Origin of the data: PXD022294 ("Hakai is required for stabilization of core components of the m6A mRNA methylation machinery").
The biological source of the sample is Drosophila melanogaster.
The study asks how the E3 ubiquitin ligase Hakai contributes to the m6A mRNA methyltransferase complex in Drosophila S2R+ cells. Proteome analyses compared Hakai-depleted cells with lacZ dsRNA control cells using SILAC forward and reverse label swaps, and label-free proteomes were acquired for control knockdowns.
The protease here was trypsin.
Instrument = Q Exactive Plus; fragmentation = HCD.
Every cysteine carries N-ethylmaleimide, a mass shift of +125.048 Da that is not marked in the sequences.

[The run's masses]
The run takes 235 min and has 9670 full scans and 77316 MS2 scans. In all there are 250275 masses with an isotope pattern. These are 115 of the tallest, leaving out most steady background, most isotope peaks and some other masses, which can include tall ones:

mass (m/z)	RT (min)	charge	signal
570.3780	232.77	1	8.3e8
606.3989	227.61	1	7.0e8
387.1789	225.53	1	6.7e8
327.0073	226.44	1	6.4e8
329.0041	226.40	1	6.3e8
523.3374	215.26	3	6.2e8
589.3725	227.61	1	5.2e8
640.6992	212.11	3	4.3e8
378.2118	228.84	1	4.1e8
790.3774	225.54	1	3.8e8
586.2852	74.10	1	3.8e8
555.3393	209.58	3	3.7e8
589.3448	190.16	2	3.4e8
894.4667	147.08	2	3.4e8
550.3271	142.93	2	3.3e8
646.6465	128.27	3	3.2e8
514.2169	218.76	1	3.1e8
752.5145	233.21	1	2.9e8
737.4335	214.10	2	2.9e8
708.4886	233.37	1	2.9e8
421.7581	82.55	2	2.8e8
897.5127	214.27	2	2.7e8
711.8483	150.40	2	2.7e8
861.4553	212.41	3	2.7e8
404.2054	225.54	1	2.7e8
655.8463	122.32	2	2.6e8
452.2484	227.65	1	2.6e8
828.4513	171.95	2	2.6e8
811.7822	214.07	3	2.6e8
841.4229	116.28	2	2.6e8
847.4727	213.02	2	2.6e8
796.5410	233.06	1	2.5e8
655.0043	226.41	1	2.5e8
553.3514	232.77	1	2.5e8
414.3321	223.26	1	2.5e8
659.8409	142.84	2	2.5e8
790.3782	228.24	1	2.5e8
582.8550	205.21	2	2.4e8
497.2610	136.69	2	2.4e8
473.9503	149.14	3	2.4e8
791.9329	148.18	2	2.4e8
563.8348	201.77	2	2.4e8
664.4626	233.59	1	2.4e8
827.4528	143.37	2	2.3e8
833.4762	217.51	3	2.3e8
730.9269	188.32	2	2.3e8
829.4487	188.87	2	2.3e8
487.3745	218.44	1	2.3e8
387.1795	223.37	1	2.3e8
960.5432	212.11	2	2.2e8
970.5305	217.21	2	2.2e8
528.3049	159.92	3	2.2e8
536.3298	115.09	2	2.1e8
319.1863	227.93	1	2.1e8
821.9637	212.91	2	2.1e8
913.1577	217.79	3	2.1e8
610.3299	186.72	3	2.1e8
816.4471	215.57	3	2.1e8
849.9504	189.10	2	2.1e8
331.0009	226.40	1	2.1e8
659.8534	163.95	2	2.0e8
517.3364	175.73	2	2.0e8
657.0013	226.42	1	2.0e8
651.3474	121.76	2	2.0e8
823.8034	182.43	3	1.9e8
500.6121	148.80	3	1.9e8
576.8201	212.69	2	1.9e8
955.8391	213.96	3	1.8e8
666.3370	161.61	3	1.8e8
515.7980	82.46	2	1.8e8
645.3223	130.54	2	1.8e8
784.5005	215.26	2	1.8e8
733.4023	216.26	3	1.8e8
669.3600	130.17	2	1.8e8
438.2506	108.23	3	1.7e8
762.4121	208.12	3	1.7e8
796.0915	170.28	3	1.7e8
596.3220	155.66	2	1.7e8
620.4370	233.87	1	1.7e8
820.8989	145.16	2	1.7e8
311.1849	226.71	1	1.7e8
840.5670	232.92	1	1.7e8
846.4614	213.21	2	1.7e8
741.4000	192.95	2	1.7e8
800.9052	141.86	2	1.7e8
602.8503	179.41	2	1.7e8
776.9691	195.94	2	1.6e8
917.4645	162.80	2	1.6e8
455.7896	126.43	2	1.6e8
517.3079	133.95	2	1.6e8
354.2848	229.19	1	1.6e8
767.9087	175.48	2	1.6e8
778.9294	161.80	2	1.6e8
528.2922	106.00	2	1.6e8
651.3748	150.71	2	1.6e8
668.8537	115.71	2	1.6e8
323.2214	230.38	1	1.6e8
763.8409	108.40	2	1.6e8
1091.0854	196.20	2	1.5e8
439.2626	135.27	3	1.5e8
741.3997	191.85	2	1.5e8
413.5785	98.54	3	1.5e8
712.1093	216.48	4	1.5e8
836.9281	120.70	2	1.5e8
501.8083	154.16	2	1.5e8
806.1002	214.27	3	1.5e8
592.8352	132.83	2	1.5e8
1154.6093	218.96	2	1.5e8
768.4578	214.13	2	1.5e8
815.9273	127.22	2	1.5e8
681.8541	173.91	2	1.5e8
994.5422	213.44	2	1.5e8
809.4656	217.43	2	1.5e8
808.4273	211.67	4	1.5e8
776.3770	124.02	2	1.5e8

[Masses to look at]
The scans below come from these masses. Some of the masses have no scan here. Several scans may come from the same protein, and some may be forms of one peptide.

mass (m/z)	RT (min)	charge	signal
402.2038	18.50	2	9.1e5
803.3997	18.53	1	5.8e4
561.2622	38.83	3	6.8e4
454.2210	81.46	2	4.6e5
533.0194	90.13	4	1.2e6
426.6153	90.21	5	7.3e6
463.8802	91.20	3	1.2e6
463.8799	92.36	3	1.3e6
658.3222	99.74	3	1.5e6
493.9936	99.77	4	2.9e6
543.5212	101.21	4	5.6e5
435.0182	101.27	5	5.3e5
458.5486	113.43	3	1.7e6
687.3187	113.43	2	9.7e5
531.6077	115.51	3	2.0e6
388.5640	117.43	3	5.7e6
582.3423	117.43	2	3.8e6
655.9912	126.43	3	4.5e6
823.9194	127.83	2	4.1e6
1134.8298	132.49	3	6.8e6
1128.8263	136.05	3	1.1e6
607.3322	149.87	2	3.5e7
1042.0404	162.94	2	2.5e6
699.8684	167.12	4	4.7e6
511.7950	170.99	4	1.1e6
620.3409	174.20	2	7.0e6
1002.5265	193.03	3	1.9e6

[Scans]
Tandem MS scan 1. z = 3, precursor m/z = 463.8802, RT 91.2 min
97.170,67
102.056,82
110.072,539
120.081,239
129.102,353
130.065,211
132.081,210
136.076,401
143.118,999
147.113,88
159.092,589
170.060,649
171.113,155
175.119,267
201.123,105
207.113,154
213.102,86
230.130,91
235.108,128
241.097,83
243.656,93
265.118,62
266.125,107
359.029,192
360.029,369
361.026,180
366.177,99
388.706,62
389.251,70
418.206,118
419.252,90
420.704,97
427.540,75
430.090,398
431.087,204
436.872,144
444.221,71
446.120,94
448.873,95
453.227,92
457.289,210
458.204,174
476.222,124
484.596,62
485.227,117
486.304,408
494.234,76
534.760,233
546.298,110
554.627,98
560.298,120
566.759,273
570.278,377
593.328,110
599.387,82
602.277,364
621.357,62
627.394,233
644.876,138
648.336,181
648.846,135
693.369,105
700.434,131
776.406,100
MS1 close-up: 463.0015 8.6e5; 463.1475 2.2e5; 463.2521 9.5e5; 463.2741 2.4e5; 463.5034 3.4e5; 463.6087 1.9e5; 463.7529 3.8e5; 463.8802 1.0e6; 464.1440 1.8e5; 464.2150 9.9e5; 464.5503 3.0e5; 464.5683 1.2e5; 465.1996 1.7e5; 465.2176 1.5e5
Explained peaks: 102.06: immonium E, 120.08: immonium F, 136.08: immonium Y, 159.09: immonium W, 175.12: y1, 230.13: a2, 388.71: y6-CH4SO^2, 418.21: y3, 420.70: y6^2, 453.23: y7-CH4SO^2, 458.20: p-NH3^3, 476.22: y7-H2O^2, 485.23: y7^2, 534.76: y8-CH4SO^2, 546.30: y4, 566.76: y8^2, 570.28: y9-CH4SO^2, 602.28: y9^2, 693.37: y5, 776.41: y6-CH4SO
Candidates, best first: {"WAYEM[+15.9949]FKNER": 0.99}

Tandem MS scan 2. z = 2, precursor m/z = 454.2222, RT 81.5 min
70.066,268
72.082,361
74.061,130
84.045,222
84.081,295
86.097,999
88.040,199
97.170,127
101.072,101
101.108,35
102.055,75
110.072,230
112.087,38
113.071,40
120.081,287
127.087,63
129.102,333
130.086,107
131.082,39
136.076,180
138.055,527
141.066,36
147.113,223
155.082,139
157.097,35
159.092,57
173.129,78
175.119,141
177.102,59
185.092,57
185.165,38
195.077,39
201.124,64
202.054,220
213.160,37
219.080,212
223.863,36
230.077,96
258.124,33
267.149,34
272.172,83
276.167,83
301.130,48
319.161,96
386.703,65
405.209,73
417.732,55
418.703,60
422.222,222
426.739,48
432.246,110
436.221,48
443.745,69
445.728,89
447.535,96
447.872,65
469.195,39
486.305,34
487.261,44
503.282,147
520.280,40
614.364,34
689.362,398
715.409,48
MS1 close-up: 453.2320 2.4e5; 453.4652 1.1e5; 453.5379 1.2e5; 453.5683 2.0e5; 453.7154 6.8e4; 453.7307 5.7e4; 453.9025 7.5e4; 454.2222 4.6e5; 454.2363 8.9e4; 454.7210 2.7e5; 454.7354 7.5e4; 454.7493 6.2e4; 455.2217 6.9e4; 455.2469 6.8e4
Explained peaks: 84.08: immonium K-NH3, 86.10: immonium L/I, 88.04: immonium D, 101.11: immonium K, 129.10: y1-H2O, 130.09: y1-NH3, 147.11: y1, 155.08: b2-CH4SO, 159.09: immonium W, 219.08: b2, 319.16: y3, 386.70: y7-CH4SO^2, 418.70: y7^2, 422.22: p-CH4SO^2, 432.25: y4, 503.28: y5, 689.36: y6
Candidates, best first: {"AM[+15.9949]WALGDK": 0.99}

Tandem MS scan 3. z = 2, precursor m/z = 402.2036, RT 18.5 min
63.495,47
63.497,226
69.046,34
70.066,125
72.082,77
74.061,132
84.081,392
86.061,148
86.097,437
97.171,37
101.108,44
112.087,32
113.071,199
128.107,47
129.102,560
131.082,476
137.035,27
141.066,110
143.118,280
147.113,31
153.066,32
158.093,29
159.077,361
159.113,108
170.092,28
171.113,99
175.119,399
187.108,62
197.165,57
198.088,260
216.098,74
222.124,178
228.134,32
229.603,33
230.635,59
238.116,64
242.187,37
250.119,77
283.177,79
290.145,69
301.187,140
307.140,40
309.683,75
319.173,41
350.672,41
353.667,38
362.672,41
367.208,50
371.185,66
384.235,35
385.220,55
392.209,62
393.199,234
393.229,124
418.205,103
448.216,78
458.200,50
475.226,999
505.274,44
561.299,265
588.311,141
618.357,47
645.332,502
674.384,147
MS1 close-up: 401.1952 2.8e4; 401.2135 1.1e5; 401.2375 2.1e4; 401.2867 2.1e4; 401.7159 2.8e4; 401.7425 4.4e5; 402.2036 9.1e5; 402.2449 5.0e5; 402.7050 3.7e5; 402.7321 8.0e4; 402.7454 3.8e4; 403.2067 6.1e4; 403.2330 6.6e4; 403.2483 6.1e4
Explained peaks: 74.06: immonium T, 86.10: immonium L/I, 112.09: immonium R-NH3, 131.08: a2, 141.07: b2-H2O, 143.12: int(GL-CO), 158.09: y1-NH3, 159.08: b2, 171.11: int(GL), 175.12: y1, 198.09: b3-H2O, 216.10: b3, 228.13: int(GLG), 229.60: y4-NH3^2, 238.12: y4^2, 290.15: y2, 393.20: p-H2O^2, 418.21: y3, 458.20: y4-NH3, 475.23: y4, 588.31: y5, 645.33: y6
Candidates, best first: {"GTGLGQDR": 0.99}
Looks chimeric with: KLIEGSR, charge 2, m/z 401.74; its peaks: 242.19: b2, 319.17: y3, 448.22: y4, 561.30: y5, 674.38: y6

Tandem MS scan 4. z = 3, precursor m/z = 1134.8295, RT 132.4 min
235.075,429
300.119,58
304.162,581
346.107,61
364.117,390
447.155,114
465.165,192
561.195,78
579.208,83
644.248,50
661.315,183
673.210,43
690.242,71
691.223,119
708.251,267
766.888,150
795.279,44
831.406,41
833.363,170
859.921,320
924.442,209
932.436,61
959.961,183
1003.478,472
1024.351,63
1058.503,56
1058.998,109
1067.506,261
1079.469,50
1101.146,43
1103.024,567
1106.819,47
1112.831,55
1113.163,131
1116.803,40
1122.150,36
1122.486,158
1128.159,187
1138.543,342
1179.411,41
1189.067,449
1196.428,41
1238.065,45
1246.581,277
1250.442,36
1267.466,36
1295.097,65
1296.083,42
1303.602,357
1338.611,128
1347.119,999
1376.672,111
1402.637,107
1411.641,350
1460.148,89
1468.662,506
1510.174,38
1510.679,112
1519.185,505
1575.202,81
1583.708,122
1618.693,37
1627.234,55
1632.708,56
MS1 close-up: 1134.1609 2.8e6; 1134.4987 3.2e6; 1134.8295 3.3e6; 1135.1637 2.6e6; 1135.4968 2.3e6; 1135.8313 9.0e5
Explained peaks: 235.08: b2, 300.12: b3-CH4SO, 304.16: y2, 346.11: b3-H2O, 364.12: b3, 447.16: b4-H2O, 465.17: b4, 561.20: b5-H2O, 579.21: b5, 644.25: b6-CH4SO, 661.32: y5, 690.24: b6-H2O, 691.22: b6-NH3, 708.25: b6, 766.89: y13^2, 795.28: b7, 831.41: y14^2, 833.36: y7, 859.92: y15^2, 924.44: y16^2, 932.44: y8, 959.96: y17^2, 1003.48: y18^2, 1024.35: b9, 1058.50: y19-H2O^2, 1059.00: y19-NH3^2, 1067.51: y19^2, 1103.02: y20^2, 1112.83: p-CH4SO^3, 1113.16: p-CH4SO^3 isotope, 1128.16: p-H2O^3, 1138.54: y21^2, 1179.41: b11-NH3, 1189.07: y22^2, 1196.43: b11, 1238.07: y23-NH3^2, 1246.58: y23^2, 1250.44: b12-NH3, 1267.47: b12, 1295.10: y24-NH3^2, 1303.60: y24^2, 1338.61: y25-NH3^2, 1347.12: y25^2, 1376.67: y12, 1402.64: y26-H2O^2, 1411.64: y26^2, 1460.15: y27-NH3^2, 1468.66: y27^2, 1510.17: y28-H2O^2, 1510.68: y28-NH3^2, 1519.19: y28^2, 1575.20: y29-NH3^2, 1583.71: y29^2, 1627.23: y30^2
Candidates, best first: {"M[+15.9949]SETNESNDTAAQSAEGERPSFLVGDEIDER with an M+2 precursor": 0.99}

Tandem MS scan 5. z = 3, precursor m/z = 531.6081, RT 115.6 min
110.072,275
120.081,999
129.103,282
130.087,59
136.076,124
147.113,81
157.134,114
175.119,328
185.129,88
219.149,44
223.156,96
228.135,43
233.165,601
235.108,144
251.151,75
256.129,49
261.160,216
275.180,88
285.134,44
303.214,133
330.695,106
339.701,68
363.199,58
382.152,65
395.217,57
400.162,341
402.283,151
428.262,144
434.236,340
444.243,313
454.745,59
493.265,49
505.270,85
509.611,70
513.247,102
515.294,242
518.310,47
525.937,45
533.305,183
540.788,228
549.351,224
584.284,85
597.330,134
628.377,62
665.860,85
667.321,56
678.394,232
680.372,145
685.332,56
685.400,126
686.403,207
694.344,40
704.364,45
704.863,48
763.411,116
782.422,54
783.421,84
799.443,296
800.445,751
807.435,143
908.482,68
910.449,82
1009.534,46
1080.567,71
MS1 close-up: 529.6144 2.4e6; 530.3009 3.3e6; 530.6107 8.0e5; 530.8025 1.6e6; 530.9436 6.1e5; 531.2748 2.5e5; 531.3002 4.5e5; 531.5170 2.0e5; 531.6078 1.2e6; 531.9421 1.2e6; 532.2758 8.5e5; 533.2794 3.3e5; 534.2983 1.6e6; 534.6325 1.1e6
Explained peaks: 110.07: immonium H, 120.08: immonium F, 157.13: int(IA-CO), 175.12: y1, 185.13: int(IA), 223.16: int(HI-CO), 235.11: a2, 251.15: int(HI), 275.18: y4^2, 285.13: int(FH), 303.21: y2, 330.70: y5-H2O^2, 339.70: y5^2, 382.15: b3-H2O, 395.22: y6-H2O^2, 400.16: b3, 402.28: y3, 444.24: y11^3, 454.75: y7^2, 493.27: y12^3, 505.27: y8^2, 513.25: b4, 525.94: p-NH3^3, 540.79: y9^2, 549.35: y4, 584.28: b5, 597.33: y10^2, 665.86: y11^2, 667.32: b6-H2O, 678.39: y5, 685.33: b6, 807.44: y6, 908.48: y7, 1009.53: y8, 1080.57: y9
Candidates, best first: {"DFHIATTEEFVKR": 0.99}
Looks chimeric with: FLNGLSPGVR, charge 2, m/z 530.30; its peaks: 261.16: b2, 428.26: y4, 515.29: y5, 628.38: y6, 685.40: y7, 799.44: y8

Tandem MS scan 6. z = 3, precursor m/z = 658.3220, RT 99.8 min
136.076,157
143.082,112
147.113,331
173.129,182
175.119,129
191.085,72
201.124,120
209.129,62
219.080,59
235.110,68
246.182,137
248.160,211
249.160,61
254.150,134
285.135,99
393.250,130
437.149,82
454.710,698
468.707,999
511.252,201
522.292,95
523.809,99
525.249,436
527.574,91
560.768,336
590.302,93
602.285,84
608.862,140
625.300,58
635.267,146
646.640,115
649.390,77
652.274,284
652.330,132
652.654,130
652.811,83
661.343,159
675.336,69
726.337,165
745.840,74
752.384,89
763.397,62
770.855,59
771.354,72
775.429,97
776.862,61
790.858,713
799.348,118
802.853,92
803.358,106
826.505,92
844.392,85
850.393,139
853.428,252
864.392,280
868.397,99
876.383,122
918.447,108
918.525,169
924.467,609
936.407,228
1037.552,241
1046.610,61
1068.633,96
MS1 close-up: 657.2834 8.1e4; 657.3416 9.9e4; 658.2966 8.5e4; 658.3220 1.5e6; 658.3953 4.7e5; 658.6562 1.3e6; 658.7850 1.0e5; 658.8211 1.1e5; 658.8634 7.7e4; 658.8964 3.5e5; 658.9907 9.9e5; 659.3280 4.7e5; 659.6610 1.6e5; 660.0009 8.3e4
Explained peaks: 147.11: y1, 246.18: y2, 285.14: int(FH), 393.25: y3, 468.71: b7^2, 522.29: y4, 525.25: b8^2, 560.77: b9^2, 602.29: b10-H2O^2, 652.27: b5, 652.81: b11-H2O^2, 661.34: y11^2, 726.34: b12^2, 752.38: y6, 771.35: a6, 790.86: b13^2, 799.35: b6, 853.43: y7, 864.39: b14^2, 918.45: y15^2, 924.47: y8, 936.41: b7, 1037.55: y9
Candidates, best first: {"HQDRDFHIATTEEFVK": 0.99}

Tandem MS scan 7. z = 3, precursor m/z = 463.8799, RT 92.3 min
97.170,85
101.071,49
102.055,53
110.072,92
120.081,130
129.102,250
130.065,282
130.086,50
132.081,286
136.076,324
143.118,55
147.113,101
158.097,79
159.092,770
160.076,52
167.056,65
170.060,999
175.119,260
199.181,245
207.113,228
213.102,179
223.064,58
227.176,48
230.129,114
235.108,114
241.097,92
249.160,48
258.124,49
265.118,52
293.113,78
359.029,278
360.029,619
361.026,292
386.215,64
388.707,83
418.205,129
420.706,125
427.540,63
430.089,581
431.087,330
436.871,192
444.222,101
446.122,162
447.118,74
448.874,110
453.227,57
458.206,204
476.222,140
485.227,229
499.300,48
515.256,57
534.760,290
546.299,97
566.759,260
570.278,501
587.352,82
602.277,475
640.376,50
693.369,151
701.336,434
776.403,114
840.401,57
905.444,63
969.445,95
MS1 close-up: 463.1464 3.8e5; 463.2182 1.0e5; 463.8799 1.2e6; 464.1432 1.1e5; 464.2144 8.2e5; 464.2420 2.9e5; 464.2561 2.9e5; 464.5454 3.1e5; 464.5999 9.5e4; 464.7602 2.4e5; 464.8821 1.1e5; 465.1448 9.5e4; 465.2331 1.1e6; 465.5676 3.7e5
Same precursor as scan 1. Recurring here: that scan's y1, y3, y4, y5, y6^2, y7^2, y8^2 and y9^2.
Explained peaks: 102.06: immonium E, 120.08: immonium F, 136.08: immonium Y, 159.09: immonium W, 175.12: y1, 230.13: a2, 258.12: b2, 388.71: y6-CH4SO^2, 418.21: y3, 420.71: y6^2, 453.23: y7-CH4SO^2, 458.21: p-NH3^3, 476.22: y7-H2O^2, 485.23: y7^2, 534.76: y8-CH4SO^2, 546.30: y4, 566.76: y8^2, 570.28: y9-CH4SO^2, 602.28: y9^2, 693.37: y5, 776.40: y6-CH4SO, 840.40: y6, 905.44: y7-CH4SO, 969.45: y7
Candidates, best first: {"WAYEM[+15.9949]FKNER": 0.99}

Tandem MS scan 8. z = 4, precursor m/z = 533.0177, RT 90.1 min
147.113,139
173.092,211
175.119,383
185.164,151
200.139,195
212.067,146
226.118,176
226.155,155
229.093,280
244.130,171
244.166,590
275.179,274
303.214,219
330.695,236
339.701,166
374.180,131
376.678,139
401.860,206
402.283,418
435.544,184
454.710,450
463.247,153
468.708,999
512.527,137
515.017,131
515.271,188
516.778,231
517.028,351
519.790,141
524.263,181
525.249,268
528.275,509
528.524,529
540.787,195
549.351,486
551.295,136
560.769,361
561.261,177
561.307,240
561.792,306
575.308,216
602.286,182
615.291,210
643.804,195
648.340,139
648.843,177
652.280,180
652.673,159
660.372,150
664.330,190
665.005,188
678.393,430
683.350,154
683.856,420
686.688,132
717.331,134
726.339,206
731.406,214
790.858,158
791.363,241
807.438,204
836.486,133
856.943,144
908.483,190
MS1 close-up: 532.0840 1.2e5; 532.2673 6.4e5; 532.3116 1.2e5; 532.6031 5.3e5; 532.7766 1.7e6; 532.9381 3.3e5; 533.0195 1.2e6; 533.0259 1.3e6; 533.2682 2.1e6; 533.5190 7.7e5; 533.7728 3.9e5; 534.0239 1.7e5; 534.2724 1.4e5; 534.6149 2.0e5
Relative to scan 6, this peptide measures about 156.10 Da heavier. Recurring here: scan 6's b5, b7^2, b8^2, b9^2, b12^2 and b13^2. Shifted by that mass: that scan's y1 to 303.21 (y2 here), y2 to 402.28 (y3 here), y3 to 549.35 (y4 here), y4 to 678.39 (y5 here), y6 to 908.48 (y7 here).
Explained peaks: 173.09: int(AT), 175.12: y1, 275.18: y4^2, 303.21: y2, 330.70: y5-H2O^2, 339.70: y5^2, 374.18: b9^3, 402.28: y3, 468.71: b7^2, 525.25: b8^2, 540.79: y9^2, 549.35: y4, 560.77: b9^2, 602.29: b10-H2O^2, 652.28: b5, 678.39: y5, 717.33: b12-H2O^2, 726.34: b12^2, 790.86: b13^2, 791.36: b13^2 isotope, 807.44: y6, 908.48: y7
Candidates, best first: {"HQDRDFHIATTEEFVKR": 0.99}

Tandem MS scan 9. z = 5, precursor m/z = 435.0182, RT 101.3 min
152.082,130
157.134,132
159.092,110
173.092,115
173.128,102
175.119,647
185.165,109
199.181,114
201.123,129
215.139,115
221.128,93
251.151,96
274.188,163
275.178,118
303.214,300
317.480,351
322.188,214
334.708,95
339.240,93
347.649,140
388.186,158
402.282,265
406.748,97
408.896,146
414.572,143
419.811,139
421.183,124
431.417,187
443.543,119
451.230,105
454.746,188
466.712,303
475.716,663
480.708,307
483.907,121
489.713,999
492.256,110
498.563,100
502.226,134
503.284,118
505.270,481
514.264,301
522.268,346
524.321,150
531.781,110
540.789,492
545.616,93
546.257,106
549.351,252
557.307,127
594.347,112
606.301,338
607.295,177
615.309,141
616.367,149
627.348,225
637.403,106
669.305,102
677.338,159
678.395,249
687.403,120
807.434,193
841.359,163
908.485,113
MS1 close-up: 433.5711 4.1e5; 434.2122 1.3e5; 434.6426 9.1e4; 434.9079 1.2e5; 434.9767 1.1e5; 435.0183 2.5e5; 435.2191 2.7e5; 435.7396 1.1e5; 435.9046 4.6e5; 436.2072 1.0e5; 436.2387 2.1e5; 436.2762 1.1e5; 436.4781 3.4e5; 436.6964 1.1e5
Against scan 8, this peptide measures about 42.01 Da heavier. The peaks in common include scan 8's y2, y3, y4, y4^2, y5, y6, y7 and y9^2. Moved by the same mass, divided by the ion's charge: that scan's b7^2 to 489.71, b8^2 to 546.26, b9^3 to 388.19.
Explained peaks: 152.08: a1, 173.09: int(AT), 175.12: y1, 251.15: int(HI), 275.18: y4^2, 303.21: y2, 322.19: int(HIA), 347.65: b5^2, 388.19: b9^3, 402.28: y3, 421.18: b6^2, 431.42: p-H2O^5, 454.75: y7^2, 480.71: b7-H2O^2, 489.71: b7^2, 498.56: b12^3, 505.27: y8^2, 531.78: y9-H2O^2, 540.79: y9^2, 546.26: b8^2, 549.35: y4, 678.40: y5, 807.43: y6, 841.36: b6, 908.49: y7
Candidates, best first: {"[+42.0106]-HQDRDFHIATTEEFVKR": 0.85, "anything else": 0.15}

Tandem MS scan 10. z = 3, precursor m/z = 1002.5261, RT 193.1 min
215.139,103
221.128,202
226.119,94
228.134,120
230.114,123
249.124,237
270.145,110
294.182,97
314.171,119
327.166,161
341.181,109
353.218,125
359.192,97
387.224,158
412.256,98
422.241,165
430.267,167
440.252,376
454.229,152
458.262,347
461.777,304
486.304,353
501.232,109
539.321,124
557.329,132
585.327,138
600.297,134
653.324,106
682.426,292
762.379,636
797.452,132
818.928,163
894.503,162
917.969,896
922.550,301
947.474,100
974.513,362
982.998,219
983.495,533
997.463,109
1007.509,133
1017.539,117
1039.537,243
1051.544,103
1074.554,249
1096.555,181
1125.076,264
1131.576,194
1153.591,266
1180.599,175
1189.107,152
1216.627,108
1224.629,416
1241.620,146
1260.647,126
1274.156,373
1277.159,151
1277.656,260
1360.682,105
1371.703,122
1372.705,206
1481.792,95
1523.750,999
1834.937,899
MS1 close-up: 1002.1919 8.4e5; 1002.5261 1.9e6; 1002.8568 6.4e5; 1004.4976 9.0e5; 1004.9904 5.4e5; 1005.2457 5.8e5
Explained peaks: 215.14: int(TL), 230.11: int(QT), 314.17: int(AEI), 327.17: y6^2, 359.19: int(ASSI), 387.22: int(SSIV), 412.26: int(IVAQ), 430.27: a5, 440.25: b5-H2O, 454.23: y4, 458.26: b5, 539.32: b6-H2O, 557.33: b6, 653.32: y6, 762.38: y14^2, 818.93: y15^2, 894.50: y8, 917.97: y17^2, 974.51: y18^2, 1039.54: b11-H2O, 1074.55: y20^2, 1096.56: y10, 1125.08: y21^2, 1153.59: y11, 1180.60: y22-NH3^2, 1189.11: y22^2, 1224.63: y23^2, 1274.16: y24^2, 1523.75: y14, 1834.94: y17
Candidates, best first: {"VASSIVAQTAEIPTLPWSGSDLKAQYSGK with an M+1 precursor": 0.99}

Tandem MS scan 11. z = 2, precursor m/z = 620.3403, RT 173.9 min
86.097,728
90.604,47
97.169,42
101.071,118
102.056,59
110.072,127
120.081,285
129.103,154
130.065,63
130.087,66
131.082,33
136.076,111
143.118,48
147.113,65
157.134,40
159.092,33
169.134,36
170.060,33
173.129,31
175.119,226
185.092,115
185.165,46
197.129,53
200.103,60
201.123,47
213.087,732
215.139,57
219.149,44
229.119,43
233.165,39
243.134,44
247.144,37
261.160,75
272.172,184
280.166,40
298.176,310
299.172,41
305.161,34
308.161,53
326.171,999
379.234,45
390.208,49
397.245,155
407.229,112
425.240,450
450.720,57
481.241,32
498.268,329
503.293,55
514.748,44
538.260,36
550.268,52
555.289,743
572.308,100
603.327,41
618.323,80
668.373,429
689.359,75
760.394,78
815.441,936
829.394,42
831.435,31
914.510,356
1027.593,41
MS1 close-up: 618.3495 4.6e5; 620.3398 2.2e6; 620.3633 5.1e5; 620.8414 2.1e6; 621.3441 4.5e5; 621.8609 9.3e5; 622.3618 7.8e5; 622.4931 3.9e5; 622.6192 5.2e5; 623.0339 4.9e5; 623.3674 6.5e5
Explained peaks: 86.10: immonium L/I, 102.06: immonium E, 120.08: immonium F, 175.12: y1, 185.09: a2, 213.09: b2, 219.15: int(VF-CO), 233.17: int(FL-CO), 247.14: int(VF), 261.16: int(FL), 298.18: a3, 308.16: b3-H2O, 326.17: b3, 397.25: a4, 407.23: b4-H2O, 425.24: b4, 481.24: y4-NH3, 498.27: y4, 538.26: y5-NH3, 555.29: y5, 572.31: b5, 668.37: y6, 815.44: y7, 914.51: y8, 1027.59: y9
Candidates, best first: {"[+26.0157]-EGLVFLGPPER": 0.90}

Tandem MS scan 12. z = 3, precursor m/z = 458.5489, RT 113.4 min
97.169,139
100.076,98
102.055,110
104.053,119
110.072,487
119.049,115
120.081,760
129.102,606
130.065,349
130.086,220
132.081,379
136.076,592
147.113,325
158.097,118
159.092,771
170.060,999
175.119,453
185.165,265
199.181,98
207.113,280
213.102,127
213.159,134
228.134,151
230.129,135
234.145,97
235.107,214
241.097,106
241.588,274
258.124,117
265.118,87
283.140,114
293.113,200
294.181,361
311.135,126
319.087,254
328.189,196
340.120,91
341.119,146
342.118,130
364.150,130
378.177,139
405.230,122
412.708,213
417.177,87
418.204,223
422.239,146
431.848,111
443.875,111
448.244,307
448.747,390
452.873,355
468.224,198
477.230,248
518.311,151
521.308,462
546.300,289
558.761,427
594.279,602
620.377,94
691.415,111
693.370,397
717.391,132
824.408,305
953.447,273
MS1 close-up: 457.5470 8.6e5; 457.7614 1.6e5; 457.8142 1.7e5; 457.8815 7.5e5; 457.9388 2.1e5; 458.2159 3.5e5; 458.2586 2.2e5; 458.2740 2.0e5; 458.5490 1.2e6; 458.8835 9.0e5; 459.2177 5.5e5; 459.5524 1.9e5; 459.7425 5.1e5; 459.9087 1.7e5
Relative to scan 7, the neutral mass is about 15.99 Da lighter. Shared peaks include scan 7's b2, y1, y3, y4 and y5. Moved by the same mass, divided by the ion's charge: scan 7's y6 to 824.41, y6^2 to 412.71, y7 to 953.45, y7^2 to 477.23, y8^2 to 558.76.
Explained peaks: 102.06: immonium E, 104.05: immonium M, 120.08: immonium F, 136.08: immonium Y, 159.09: immonium W, 175.12: y1, 230.13: a2, 258.12: b2, 364.15: int(AYE), 412.71: y6^2, 418.20: y3, 452.87: p-NH3^3, 468.22: y7-H2O^2, 477.23: y7^2, 546.30: y4, 558.76: y8^2, 594.28: y9^2, 693.37: y5, 824.41: y6, 953.45: y7
Candidates, best first: {"WAYEMFKNER": 0.99}

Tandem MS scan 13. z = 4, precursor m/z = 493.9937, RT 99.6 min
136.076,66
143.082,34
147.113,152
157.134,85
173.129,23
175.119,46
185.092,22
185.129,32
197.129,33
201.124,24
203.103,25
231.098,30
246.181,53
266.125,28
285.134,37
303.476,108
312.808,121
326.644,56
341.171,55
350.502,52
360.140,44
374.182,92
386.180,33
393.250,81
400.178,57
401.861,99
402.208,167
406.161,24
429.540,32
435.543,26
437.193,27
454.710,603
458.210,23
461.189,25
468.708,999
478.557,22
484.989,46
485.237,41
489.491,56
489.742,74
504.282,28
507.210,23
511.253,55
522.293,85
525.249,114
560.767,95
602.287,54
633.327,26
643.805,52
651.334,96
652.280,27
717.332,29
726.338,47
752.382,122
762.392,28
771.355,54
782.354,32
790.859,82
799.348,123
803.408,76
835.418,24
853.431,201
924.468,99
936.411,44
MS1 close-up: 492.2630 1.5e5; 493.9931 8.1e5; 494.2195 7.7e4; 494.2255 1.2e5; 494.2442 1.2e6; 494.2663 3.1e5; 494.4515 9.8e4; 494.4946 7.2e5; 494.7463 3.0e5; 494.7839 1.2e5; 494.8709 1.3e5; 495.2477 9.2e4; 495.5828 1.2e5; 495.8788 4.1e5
The same neutral mass as scan 6, in a different charge state and at about the same time. Shared peaks include that scan's b13^2, y1, y2, y3, y4, y6, y7 and y8.
Explained peaks: 147.11: y1, 157.13: int(IA-CO), 185.09: int(TT-H2O), 185.13: int(IA), 197.13: y3^2, 203.10: int(TT), 231.10: int(TE), 246.18: y2, 266.13: b2, 285.13: int(FH), 312.81: b7^3, 326.64: b5^2, 350.50: b8^3, 360.14: int(TEE), 374.18: b9^3, 393.25: y3, 400.18: b6^2, 406.16: int(EEF), 461.19: int(TTEE), 468.71: b7^2, 489.49: p-H2O^4, 489.74: p-NH3^4, 504.28: y4-H2O, 507.21: int(TEEF), 522.29: y4, 525.25: b8^2, 560.77: b9^2, 602.29: b10-H2O^2, 633.33: y5-H2O, 651.33: y5, 652.28: b5, 717.33: b12-H2O^2, 726.34: b12^2, 752.38: y6, 771.36: a6, 790.86: b13^2, 799.35: b6, 835.42: y7-H2O, 853.43: y7, 924.47: y8, 936.41: b7
Candidates, best first: {"HQDRDFHIATTEEFVK": 0.99}

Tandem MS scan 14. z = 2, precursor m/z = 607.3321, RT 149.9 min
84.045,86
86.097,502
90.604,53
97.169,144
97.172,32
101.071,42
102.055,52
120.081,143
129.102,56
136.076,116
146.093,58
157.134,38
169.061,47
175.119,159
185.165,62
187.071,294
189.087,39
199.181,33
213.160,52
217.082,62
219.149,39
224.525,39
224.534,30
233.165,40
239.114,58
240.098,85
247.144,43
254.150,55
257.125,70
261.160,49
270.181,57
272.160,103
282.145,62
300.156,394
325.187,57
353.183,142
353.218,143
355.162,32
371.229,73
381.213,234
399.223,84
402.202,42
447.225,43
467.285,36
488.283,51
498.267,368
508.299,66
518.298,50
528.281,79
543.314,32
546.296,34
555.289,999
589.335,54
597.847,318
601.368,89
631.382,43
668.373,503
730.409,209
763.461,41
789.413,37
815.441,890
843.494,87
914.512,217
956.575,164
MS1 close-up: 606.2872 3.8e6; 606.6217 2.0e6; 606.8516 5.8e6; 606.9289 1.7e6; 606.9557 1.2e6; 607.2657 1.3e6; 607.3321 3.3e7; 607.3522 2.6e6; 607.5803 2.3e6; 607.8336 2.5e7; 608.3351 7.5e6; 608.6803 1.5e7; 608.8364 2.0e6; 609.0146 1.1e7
Relative to scan 11, the neutral mass is about 26.02 Da lighter. Recurring here: scan 11's y1, y4, y5, y6, y7 and y8. Shifted by that mass: that scan's b2 to 187.07, b3 to 300.16, b4 to 399.22, b5 to 546.30.
Explained peaks: 84.05: immonium E-H2O, 86.10: immonium L/I, 102.06: a1, 120.08: immonium F, 169.06: b2-H2O, 175.12: y1, 185.17: int(LV-CO), 187.07: b2, 213.16: int(LV), 219.15: int(VF-CO), 233.17: int(FL-CO), 247.14: int(VF), 261.16: int(FL), 270.18: int(GLV), 272.16: a3, 282.15: b3-H2O, 300.16: b3, 371.23: a4, 381.21: b4-H2O, 399.22: b4, 498.27: y4, 518.30: a5, 528.28: b5-H2O, 546.30: b5, 555.29: y5, 668.37: y6, 815.44: y7, 914.51: y8
Candidates, best first: {"EGLVFLGPPER": 0.99}
Looks chimeric with: QQLIELEALR, charge 2, m/z 606.85; its peaks: 257.13: b2, 488.28: y4, 601.37: y5, 730.41: y6, 843.49: y7, 956.58: y8

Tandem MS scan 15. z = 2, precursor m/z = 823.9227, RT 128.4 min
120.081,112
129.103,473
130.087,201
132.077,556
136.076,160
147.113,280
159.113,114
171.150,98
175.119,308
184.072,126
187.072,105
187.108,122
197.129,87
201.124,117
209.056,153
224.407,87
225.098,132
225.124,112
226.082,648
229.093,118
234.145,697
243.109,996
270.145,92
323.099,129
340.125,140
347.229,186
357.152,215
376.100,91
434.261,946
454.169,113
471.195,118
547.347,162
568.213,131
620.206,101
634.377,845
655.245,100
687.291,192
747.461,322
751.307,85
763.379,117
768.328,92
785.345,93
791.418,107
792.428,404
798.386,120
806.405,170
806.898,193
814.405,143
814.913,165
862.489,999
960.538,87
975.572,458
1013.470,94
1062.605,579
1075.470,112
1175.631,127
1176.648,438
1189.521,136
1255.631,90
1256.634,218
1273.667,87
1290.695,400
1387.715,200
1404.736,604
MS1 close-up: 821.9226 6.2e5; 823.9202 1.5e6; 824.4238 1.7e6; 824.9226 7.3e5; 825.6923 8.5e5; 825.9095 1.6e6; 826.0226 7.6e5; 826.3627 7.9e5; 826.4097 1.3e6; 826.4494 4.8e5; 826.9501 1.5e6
Explained peaks: 129.10: y1-H2O, 130.09: y1-NH3, 147.11: y1, 201.12: int(SI), 225.10: b2-H2O, 226.08: b2-NH3, 229.09: int(NN), 234.15: y2, 243.11: b2, 340.13: b3-NH3, 347.23: y3, 357.15: b3, 434.26: y4, 454.17: b4-NH3, 471.20: b4, 547.35: y5, 568.21: b5-NH3, 634.38: y6, 655.25: b6-NH3, 747.46: y7, 768.33: b7-NH3, 814.91: p-H2O^2, 862.49: y8, 975.57: y9, 1013.47: b9, 1062.61: y10, 1176.65: y11, 1273.67: y12-NH3, 1290.70: y12, 1387.72: y13-NH3, 1404.74: y13
Candidates, best first: {"NQNNNSIDISISISK": 0.99}

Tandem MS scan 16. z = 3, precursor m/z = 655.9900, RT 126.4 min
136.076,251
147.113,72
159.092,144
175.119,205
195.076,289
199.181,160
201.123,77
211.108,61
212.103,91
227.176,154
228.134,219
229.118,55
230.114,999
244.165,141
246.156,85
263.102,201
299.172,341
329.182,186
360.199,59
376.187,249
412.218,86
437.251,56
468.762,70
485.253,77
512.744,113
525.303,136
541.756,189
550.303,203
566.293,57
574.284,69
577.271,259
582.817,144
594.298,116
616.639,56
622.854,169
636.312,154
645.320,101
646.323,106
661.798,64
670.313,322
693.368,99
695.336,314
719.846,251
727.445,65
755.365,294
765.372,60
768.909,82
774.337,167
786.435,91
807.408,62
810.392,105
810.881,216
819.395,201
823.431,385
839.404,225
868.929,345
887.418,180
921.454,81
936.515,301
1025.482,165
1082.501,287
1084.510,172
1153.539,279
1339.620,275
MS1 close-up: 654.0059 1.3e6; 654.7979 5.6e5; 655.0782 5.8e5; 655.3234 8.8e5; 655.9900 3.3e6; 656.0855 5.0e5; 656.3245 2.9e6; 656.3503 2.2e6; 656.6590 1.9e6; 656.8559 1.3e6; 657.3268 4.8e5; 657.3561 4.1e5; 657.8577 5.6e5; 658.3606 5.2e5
Explained peaks: 147.11: y1, 159.09: immonium W, 212.10: b2-H2O, 228.13: int(QV), 230.11: b2, 244.17: y2, 299.17: int(VQA), 329.18: b3, 485.25: int(QAVW), 541.76: y10^2, 574.28: y5, 577.27: y11^2, 645.32: y6, 661.80: y12-NH3^2, 670.31: y12^2, 719.85: y13^2, 755.37: y14^2, 810.39: y15-H2O^2, 810.88: y15-NH3^2, 819.40: y15^2, 839.40: y8, 868.93: y16^2, 1025.48: y9, 1082.50: y10, 1153.54: y11, 1339.62: y12
Candidates, best first: {"TQVQAVWAGWGHASENPK": 0.99}
Looks chimeric with: FDILKEEYVR, charge 2, m/z 656.35; its peaks: 175.12: y1, 263.10: b2, 376.19: b3, 437.25: y3, 566.29: y4, 695.34: y5, 823.43: y6, 936.52: y7

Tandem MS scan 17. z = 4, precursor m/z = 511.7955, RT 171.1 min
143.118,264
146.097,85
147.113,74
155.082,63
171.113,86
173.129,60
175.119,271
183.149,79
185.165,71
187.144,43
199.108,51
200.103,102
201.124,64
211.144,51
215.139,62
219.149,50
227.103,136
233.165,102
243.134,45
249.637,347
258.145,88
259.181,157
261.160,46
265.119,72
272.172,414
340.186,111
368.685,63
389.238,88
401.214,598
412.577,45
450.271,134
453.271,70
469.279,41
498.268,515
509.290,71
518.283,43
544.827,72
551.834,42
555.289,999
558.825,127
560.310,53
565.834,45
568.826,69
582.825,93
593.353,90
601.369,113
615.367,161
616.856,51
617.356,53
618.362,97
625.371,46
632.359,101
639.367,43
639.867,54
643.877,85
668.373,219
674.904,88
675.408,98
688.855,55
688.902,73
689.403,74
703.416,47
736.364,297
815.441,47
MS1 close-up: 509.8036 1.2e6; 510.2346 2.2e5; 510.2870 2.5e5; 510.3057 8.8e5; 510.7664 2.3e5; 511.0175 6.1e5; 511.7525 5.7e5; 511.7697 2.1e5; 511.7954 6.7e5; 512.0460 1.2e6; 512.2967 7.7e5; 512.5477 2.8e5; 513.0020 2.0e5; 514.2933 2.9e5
Relative to scan 14, the neutral mass is about 830.50 Da heavier. Recurring here: that scan's y1, y4, y5, y6 and y7.
Explained peaks: 143.12: int(GL-CO), 155.08: int(GP), 171.11: int(GL), 175.12: y1, 183.15: a2, 199.11: int(PE-CO), 211.14: b2, 215.14: int(EL-CO), 227.10: int(PE), 233.17: int(FL-CO), 243.13: int(EL), 249.64: y4^2, 258.15: int(KE), 261.16: int(FL), 340.19: b3, 401.21: y3, 453.27: b4, 498.27: y4, 509.29: b9^2, 555.29: y5, 565.83: b10^2, 615.37: b11^2, 668.37: y6, 688.90: b12^2, 689.40: b12^2 isotope, 703.42: b6, 815.44: y7
Candidates, best first: {"LPELLHKEGLVFLGPPER": 0.99}

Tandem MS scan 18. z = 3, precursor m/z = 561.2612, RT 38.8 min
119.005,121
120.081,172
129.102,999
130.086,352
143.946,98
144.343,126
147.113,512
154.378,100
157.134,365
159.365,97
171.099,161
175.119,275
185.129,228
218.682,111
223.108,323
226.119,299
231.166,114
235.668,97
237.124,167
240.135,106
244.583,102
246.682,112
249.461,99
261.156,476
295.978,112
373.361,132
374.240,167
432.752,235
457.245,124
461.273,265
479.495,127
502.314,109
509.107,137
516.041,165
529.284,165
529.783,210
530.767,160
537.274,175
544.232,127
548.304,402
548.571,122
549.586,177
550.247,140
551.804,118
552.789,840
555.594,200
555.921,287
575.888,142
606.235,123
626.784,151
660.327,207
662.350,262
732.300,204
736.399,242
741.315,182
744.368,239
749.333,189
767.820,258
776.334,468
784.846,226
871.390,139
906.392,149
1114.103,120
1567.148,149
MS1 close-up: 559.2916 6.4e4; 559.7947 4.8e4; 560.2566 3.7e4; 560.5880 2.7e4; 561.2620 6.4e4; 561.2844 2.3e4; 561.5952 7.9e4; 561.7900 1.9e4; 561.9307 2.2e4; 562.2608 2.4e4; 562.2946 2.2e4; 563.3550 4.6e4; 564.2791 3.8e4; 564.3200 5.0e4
Explained peaks: 129.10: y1-H2O, 130.09: y1-NH3, 147.11: y1, 157.13: a2, 185.13: b2, 261.16: y2, 374.24: y3, 461.27: y4, 548.30: y5, 550.25: b4, 555.59: p-NH3^3, 626.78: y11-NH3^2, 662.35: y6, 749.33: y12^2, 776.33: y13-NH3^2, 784.85: y13^2, 906.39: b7
Candidates, best first: {"IACHQNNNNSSINK": 0.99}

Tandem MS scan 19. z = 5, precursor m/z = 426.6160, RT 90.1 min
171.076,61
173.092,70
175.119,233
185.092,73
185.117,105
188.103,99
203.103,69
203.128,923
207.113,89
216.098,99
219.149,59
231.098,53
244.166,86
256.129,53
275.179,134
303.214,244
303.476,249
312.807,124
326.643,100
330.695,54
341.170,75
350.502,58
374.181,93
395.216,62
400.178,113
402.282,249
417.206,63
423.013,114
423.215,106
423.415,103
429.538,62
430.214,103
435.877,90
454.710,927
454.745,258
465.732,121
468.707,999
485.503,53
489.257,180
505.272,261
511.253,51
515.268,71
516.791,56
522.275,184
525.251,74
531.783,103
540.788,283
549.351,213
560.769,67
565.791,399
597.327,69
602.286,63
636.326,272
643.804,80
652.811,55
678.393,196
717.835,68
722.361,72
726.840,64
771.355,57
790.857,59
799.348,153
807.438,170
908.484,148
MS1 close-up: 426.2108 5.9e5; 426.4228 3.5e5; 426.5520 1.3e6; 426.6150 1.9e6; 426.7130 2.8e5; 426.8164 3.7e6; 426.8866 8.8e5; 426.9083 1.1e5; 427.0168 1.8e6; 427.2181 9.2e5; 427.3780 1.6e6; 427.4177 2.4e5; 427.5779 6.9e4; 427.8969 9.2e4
Same neutral mass as scan 8, at another charge and at about the same time. Recurring here: scan 8's y2, y3, y4, y4^2, y5, y6, y7 and y9^2.
Explained peaks: 173.09: int(AT), 175.12: y1, 185.09: int(TT-H2O), 203.10: int(TT), 231.10: int(TE), 275.18: y4^2, 303.21: y2, 312.81: b7^3, 326.64: b5^2, 330.70: y5-H2O^2, 350.50: b8^3, 374.18: b9^3, 395.22: y6-H2O^2, 400.18: b6^2, 402.28: y3, 423.01: p-H2O^5, 423.22: p-NH3^5, 423.42: p-NH3^5 isotope, 454.75: y7^2, 468.71: b7^2, 505.27: y8^2, 525.25: b8^2, 531.78: y9-H2O^2, 540.79: y9^2, 549.35: y4, 560.77: b9^2, 597.33: y10^2, 602.29: b10-H2O^2, 652.81: b11-H2O^2, 678.39: y5, 771.36: a6, 790.86: b13^2, 799.35: b6, 807.44: y6, 908.48: y7
Candidates, best first: {"HQDRDFHIATTEEFVKR": 0.99}

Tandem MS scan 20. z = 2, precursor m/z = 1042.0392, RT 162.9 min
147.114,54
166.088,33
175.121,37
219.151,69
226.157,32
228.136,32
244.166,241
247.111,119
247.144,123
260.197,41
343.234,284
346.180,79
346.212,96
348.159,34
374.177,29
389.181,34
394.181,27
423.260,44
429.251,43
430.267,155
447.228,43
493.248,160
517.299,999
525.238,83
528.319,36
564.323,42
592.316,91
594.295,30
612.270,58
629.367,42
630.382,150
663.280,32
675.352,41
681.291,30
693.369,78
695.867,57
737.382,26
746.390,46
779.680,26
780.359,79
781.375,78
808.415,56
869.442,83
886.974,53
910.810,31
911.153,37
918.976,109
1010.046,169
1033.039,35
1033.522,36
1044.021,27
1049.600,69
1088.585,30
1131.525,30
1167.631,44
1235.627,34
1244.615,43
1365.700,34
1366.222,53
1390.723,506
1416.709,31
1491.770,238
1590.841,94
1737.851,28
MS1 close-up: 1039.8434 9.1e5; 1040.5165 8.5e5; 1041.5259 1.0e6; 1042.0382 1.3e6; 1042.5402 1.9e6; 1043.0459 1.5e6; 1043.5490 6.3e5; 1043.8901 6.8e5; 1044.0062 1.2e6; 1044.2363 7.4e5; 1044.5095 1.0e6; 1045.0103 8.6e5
Explained peaks: 147.11: y1, 219.15: a2, 247.14: b2, 260.20: y2, 346.18: int(VVM[+15.9949]), 346.21: b3, 348.16: int(M[+15.9949]VT), 423.26: y3, 429.25: b4-CH4SO, 447.23: int(VM[+15.9949]VT), 493.25: b4, 528.32: b5-CH4SO, 564.32: a5, 592.32: b5, 629.37: b6-CH4SO, 675.35: b6-H2O, 693.37: b6, 695.87: y12^2, 737.38: y6, 746.39: y13^2, 808.42: y7, 869.44: y15^2, 886.97: y16-CH4SO^2, 918.98: y16^2, 1010.05: p-CH4SO^2, 1033.04: p-H2O^2, 1033.52: p-NH3^2, 1049.60: y9, 1390.72: y12, 1491.77: y13, 1590.84: y14
Candidates, best first: {"FVVM[+15.9949]VTPEDLKANAEYIK": 0.99}

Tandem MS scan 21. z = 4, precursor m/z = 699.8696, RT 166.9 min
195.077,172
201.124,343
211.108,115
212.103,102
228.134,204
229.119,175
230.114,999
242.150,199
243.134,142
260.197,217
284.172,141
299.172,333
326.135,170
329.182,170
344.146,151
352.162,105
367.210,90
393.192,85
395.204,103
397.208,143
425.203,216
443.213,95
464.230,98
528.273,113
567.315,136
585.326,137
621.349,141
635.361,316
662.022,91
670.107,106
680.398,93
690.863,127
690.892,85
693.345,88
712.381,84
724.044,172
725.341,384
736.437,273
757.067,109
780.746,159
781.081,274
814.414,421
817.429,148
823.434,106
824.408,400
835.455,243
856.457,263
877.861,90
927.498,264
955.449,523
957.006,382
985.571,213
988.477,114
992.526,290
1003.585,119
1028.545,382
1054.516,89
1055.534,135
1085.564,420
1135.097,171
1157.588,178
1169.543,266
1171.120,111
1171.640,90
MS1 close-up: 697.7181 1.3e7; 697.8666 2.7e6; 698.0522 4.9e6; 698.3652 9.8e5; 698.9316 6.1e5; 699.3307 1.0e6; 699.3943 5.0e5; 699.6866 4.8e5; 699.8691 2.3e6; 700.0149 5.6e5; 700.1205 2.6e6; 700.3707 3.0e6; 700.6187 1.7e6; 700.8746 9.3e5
Compared with scan 16, this peptide measures about 830.50 Da heavier. The peaks in common include that scan's b2 and b3. Moved by the same mass, divided by the ion's charge: scan 16's y10^2 to 957.01 (y17^2 here), y11^2 to 992.53 (y18^2 here), y12^2 to 1085.56 (y19^2 here), y13^2 to 1135.10 (y20^2 here).
Explained peaks: 212.10: b2-H2O, 230.11: b2, 284.17: y2, 299.17: int(VQA), 329.18: b3, 528.27: b5, 662.02: y18^3, 724.04: y19^3, 736.44: y6, 757.07: y20^3, 780.75: y21^3, 781.08: y21^3 isotope, 823.43: y22^3, 835.46: y15^2, 856.46: y23^3, 957.01: y17^2, 992.53: y18^2, 1085.56: y19^2, 1135.10: y20^2
Candidates, best first: {"TQVQAVWAGWGHASENPKLPELLHK": 0.90}
Looks chimeric with: GALETLLPQCTK, charge 2, m/z 699.87; its peaks: 242.15: b3, 585.33: b6, 814.41: y6, 927.50: y7, 1028.55: y8, 1157.59: y9

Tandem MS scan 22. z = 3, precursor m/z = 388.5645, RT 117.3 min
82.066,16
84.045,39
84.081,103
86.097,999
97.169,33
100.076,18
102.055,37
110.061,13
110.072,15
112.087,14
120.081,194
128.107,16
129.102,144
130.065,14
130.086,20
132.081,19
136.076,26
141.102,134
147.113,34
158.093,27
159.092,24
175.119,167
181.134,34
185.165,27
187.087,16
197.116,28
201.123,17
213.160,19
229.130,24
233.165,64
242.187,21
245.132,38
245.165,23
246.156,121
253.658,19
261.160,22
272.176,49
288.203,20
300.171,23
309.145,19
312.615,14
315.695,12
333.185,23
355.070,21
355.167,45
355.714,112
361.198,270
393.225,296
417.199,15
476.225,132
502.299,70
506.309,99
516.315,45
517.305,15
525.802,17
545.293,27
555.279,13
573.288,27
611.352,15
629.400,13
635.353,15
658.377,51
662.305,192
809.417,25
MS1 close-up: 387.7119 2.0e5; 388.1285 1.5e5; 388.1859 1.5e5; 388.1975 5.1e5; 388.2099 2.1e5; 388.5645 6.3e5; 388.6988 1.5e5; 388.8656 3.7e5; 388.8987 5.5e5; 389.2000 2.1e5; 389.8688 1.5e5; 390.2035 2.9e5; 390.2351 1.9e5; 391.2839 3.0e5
Explained peaks: 84.05: immonium E-H2O, 84.08: immonium K-NH3, 86.10: immonium L/I, 102.06: immonium E, 112.09: immonium R-NH3, 120.08: immonium F, 158.09: y1-NH3, 175.12: y1, 197.12: y3^2, 201.12: int(IS), 229.13: y2-NH3, 233.17: int(LF-CO), 242.19: b2, 246.16: y2, 253.66: y4^2, 261.16: int(LF), 393.23: y3, 417.20: int(ISSE), 506.31: y4, 525.80: y9^2, 635.35: y5, 658.38: b6, 809.42: y7
Candidates, best first: {"IKISSELFAR": 0.99}

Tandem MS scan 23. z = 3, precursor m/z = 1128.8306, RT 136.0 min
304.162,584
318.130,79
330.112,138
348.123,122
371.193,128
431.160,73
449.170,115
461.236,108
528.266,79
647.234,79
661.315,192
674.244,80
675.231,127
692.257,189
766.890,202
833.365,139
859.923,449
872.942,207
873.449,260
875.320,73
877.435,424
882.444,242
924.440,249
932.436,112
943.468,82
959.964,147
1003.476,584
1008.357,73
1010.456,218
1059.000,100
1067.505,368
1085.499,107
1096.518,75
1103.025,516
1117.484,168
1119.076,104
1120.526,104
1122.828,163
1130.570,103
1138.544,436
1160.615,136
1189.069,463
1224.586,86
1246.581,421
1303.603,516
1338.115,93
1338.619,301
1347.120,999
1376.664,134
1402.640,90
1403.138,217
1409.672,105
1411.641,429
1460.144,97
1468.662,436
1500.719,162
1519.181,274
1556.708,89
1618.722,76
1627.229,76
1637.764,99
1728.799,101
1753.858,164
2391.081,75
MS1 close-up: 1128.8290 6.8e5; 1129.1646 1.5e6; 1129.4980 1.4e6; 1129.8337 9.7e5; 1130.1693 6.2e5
Explained peaks: 304.16: y2, 318.13: int(SET), 330.11: b3-H2O, 348.12: b3, 431.16: b4-H2O, 449.17: b4, 661.32: y5, 674.24: b6-H2O, 675.23: b6-NH3, 692.26: b6, 766.89: y13^2, 833.37: y7, 859.92: y15^2, 875.32: b8-H2O, 924.44: y16^2, 932.44: y8, 959.96: y17^2, 1003.48: y18^2, 1008.36: b9, 1059.00: y19-NH3^2, 1067.51: y19^2, 1103.03: y20^2, 1122.83: p-H2O^3, 1138.54: y21^2, 1189.07: y22^2, 1246.58: y23^2, 1303.60: y24^2, 1338.12: y25-H2O^2, 1347.12: y25^2, 1376.66: y12, 1402.64: y26-H2O^2, 1403.14: y26-NH3^2, 1411.64: y26^2, 1460.14: y27-NH3^2, 1468.66: y27^2, 1519.18: y28^2, 1618.72: y30-NH3^2, 1627.23: y30^2
Candidates, best first: {"MSETNESNDTAAQSAEGERPSFLVGDEIDER": 0.99}

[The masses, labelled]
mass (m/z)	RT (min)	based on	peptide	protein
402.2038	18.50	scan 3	GTGLGQDR	Acc
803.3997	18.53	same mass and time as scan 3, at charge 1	GTGLGQDR	Acc
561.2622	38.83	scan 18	IACHQNNNNSSINK	Acc
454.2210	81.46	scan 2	AM[+15.9949]WALGDK	Acc
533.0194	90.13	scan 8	HQDRDFHIATTEEFVKR	Acc
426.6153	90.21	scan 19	HQDRDFHIATTEEFVKR	Acc
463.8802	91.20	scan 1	WAYEM[+15.9949]FKNER	Acc
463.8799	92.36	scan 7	WAYEM[+15.9949]FKNER	Acc
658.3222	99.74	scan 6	HQDRDFHIATTEEFVK	Acc
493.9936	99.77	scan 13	HQDRDFHIATTEEFVK	Acc
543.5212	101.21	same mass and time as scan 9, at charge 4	[+42.0106]-HQDRDFHIATTEEFVKR	Acc
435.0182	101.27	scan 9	[+42.0106]-HQDRDFHIATTEEFVKR	Acc
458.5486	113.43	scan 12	WAYEMFKNER	Acc
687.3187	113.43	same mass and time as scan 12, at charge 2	WAYEMFKNER	Acc
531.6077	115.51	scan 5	DFHIATTEEFVKR	Acc
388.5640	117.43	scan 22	IKISSELFAR	Acc
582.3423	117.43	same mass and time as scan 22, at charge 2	IKISSELFAR	Acc
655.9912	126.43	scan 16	TQVQAVWAGWGHASENPK	Acc
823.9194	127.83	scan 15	NQNNNSIDISISISK	Acc
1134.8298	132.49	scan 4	M[+15.9949]SETNESNDTAAQSAEGERPSFLVGDEIDER with an M+2 precursor	Acc
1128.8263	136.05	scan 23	MSETNESNDTAAQSAEGERPSFLVGDEIDER	Acc
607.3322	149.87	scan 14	EGLVFLGPPER	Acc
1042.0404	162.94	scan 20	FVVM[+15.9949]VTPEDLKANAEYIK	Acc
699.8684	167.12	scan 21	TQVQAVWAGWGHASENPKLPELLHK	Acc
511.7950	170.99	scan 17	LPELLHKEGLVFLGPPER	Acc
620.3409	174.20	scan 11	[+26.0157]-EGLVFLGPPER	Acc
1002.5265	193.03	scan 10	VASSIVAQTAEIPTLPWSGSDLKAQYSGK with an M+1 precursor	Acc

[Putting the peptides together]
- Scans 1, 2, 3, 4, 5, 6, 7, 8, 9, 10, 11, 12, 13, 14, 15, 16, 17, 18, 19, 20, 21, 22 and 23: 16 peptides of Acetyl-CoA carboxylase, isoform A (Acc, A1Z784). These scans cover residues 131-190, 229-253, 282-291, 295-312, 342-414 and 416-425 of its 2482 residues.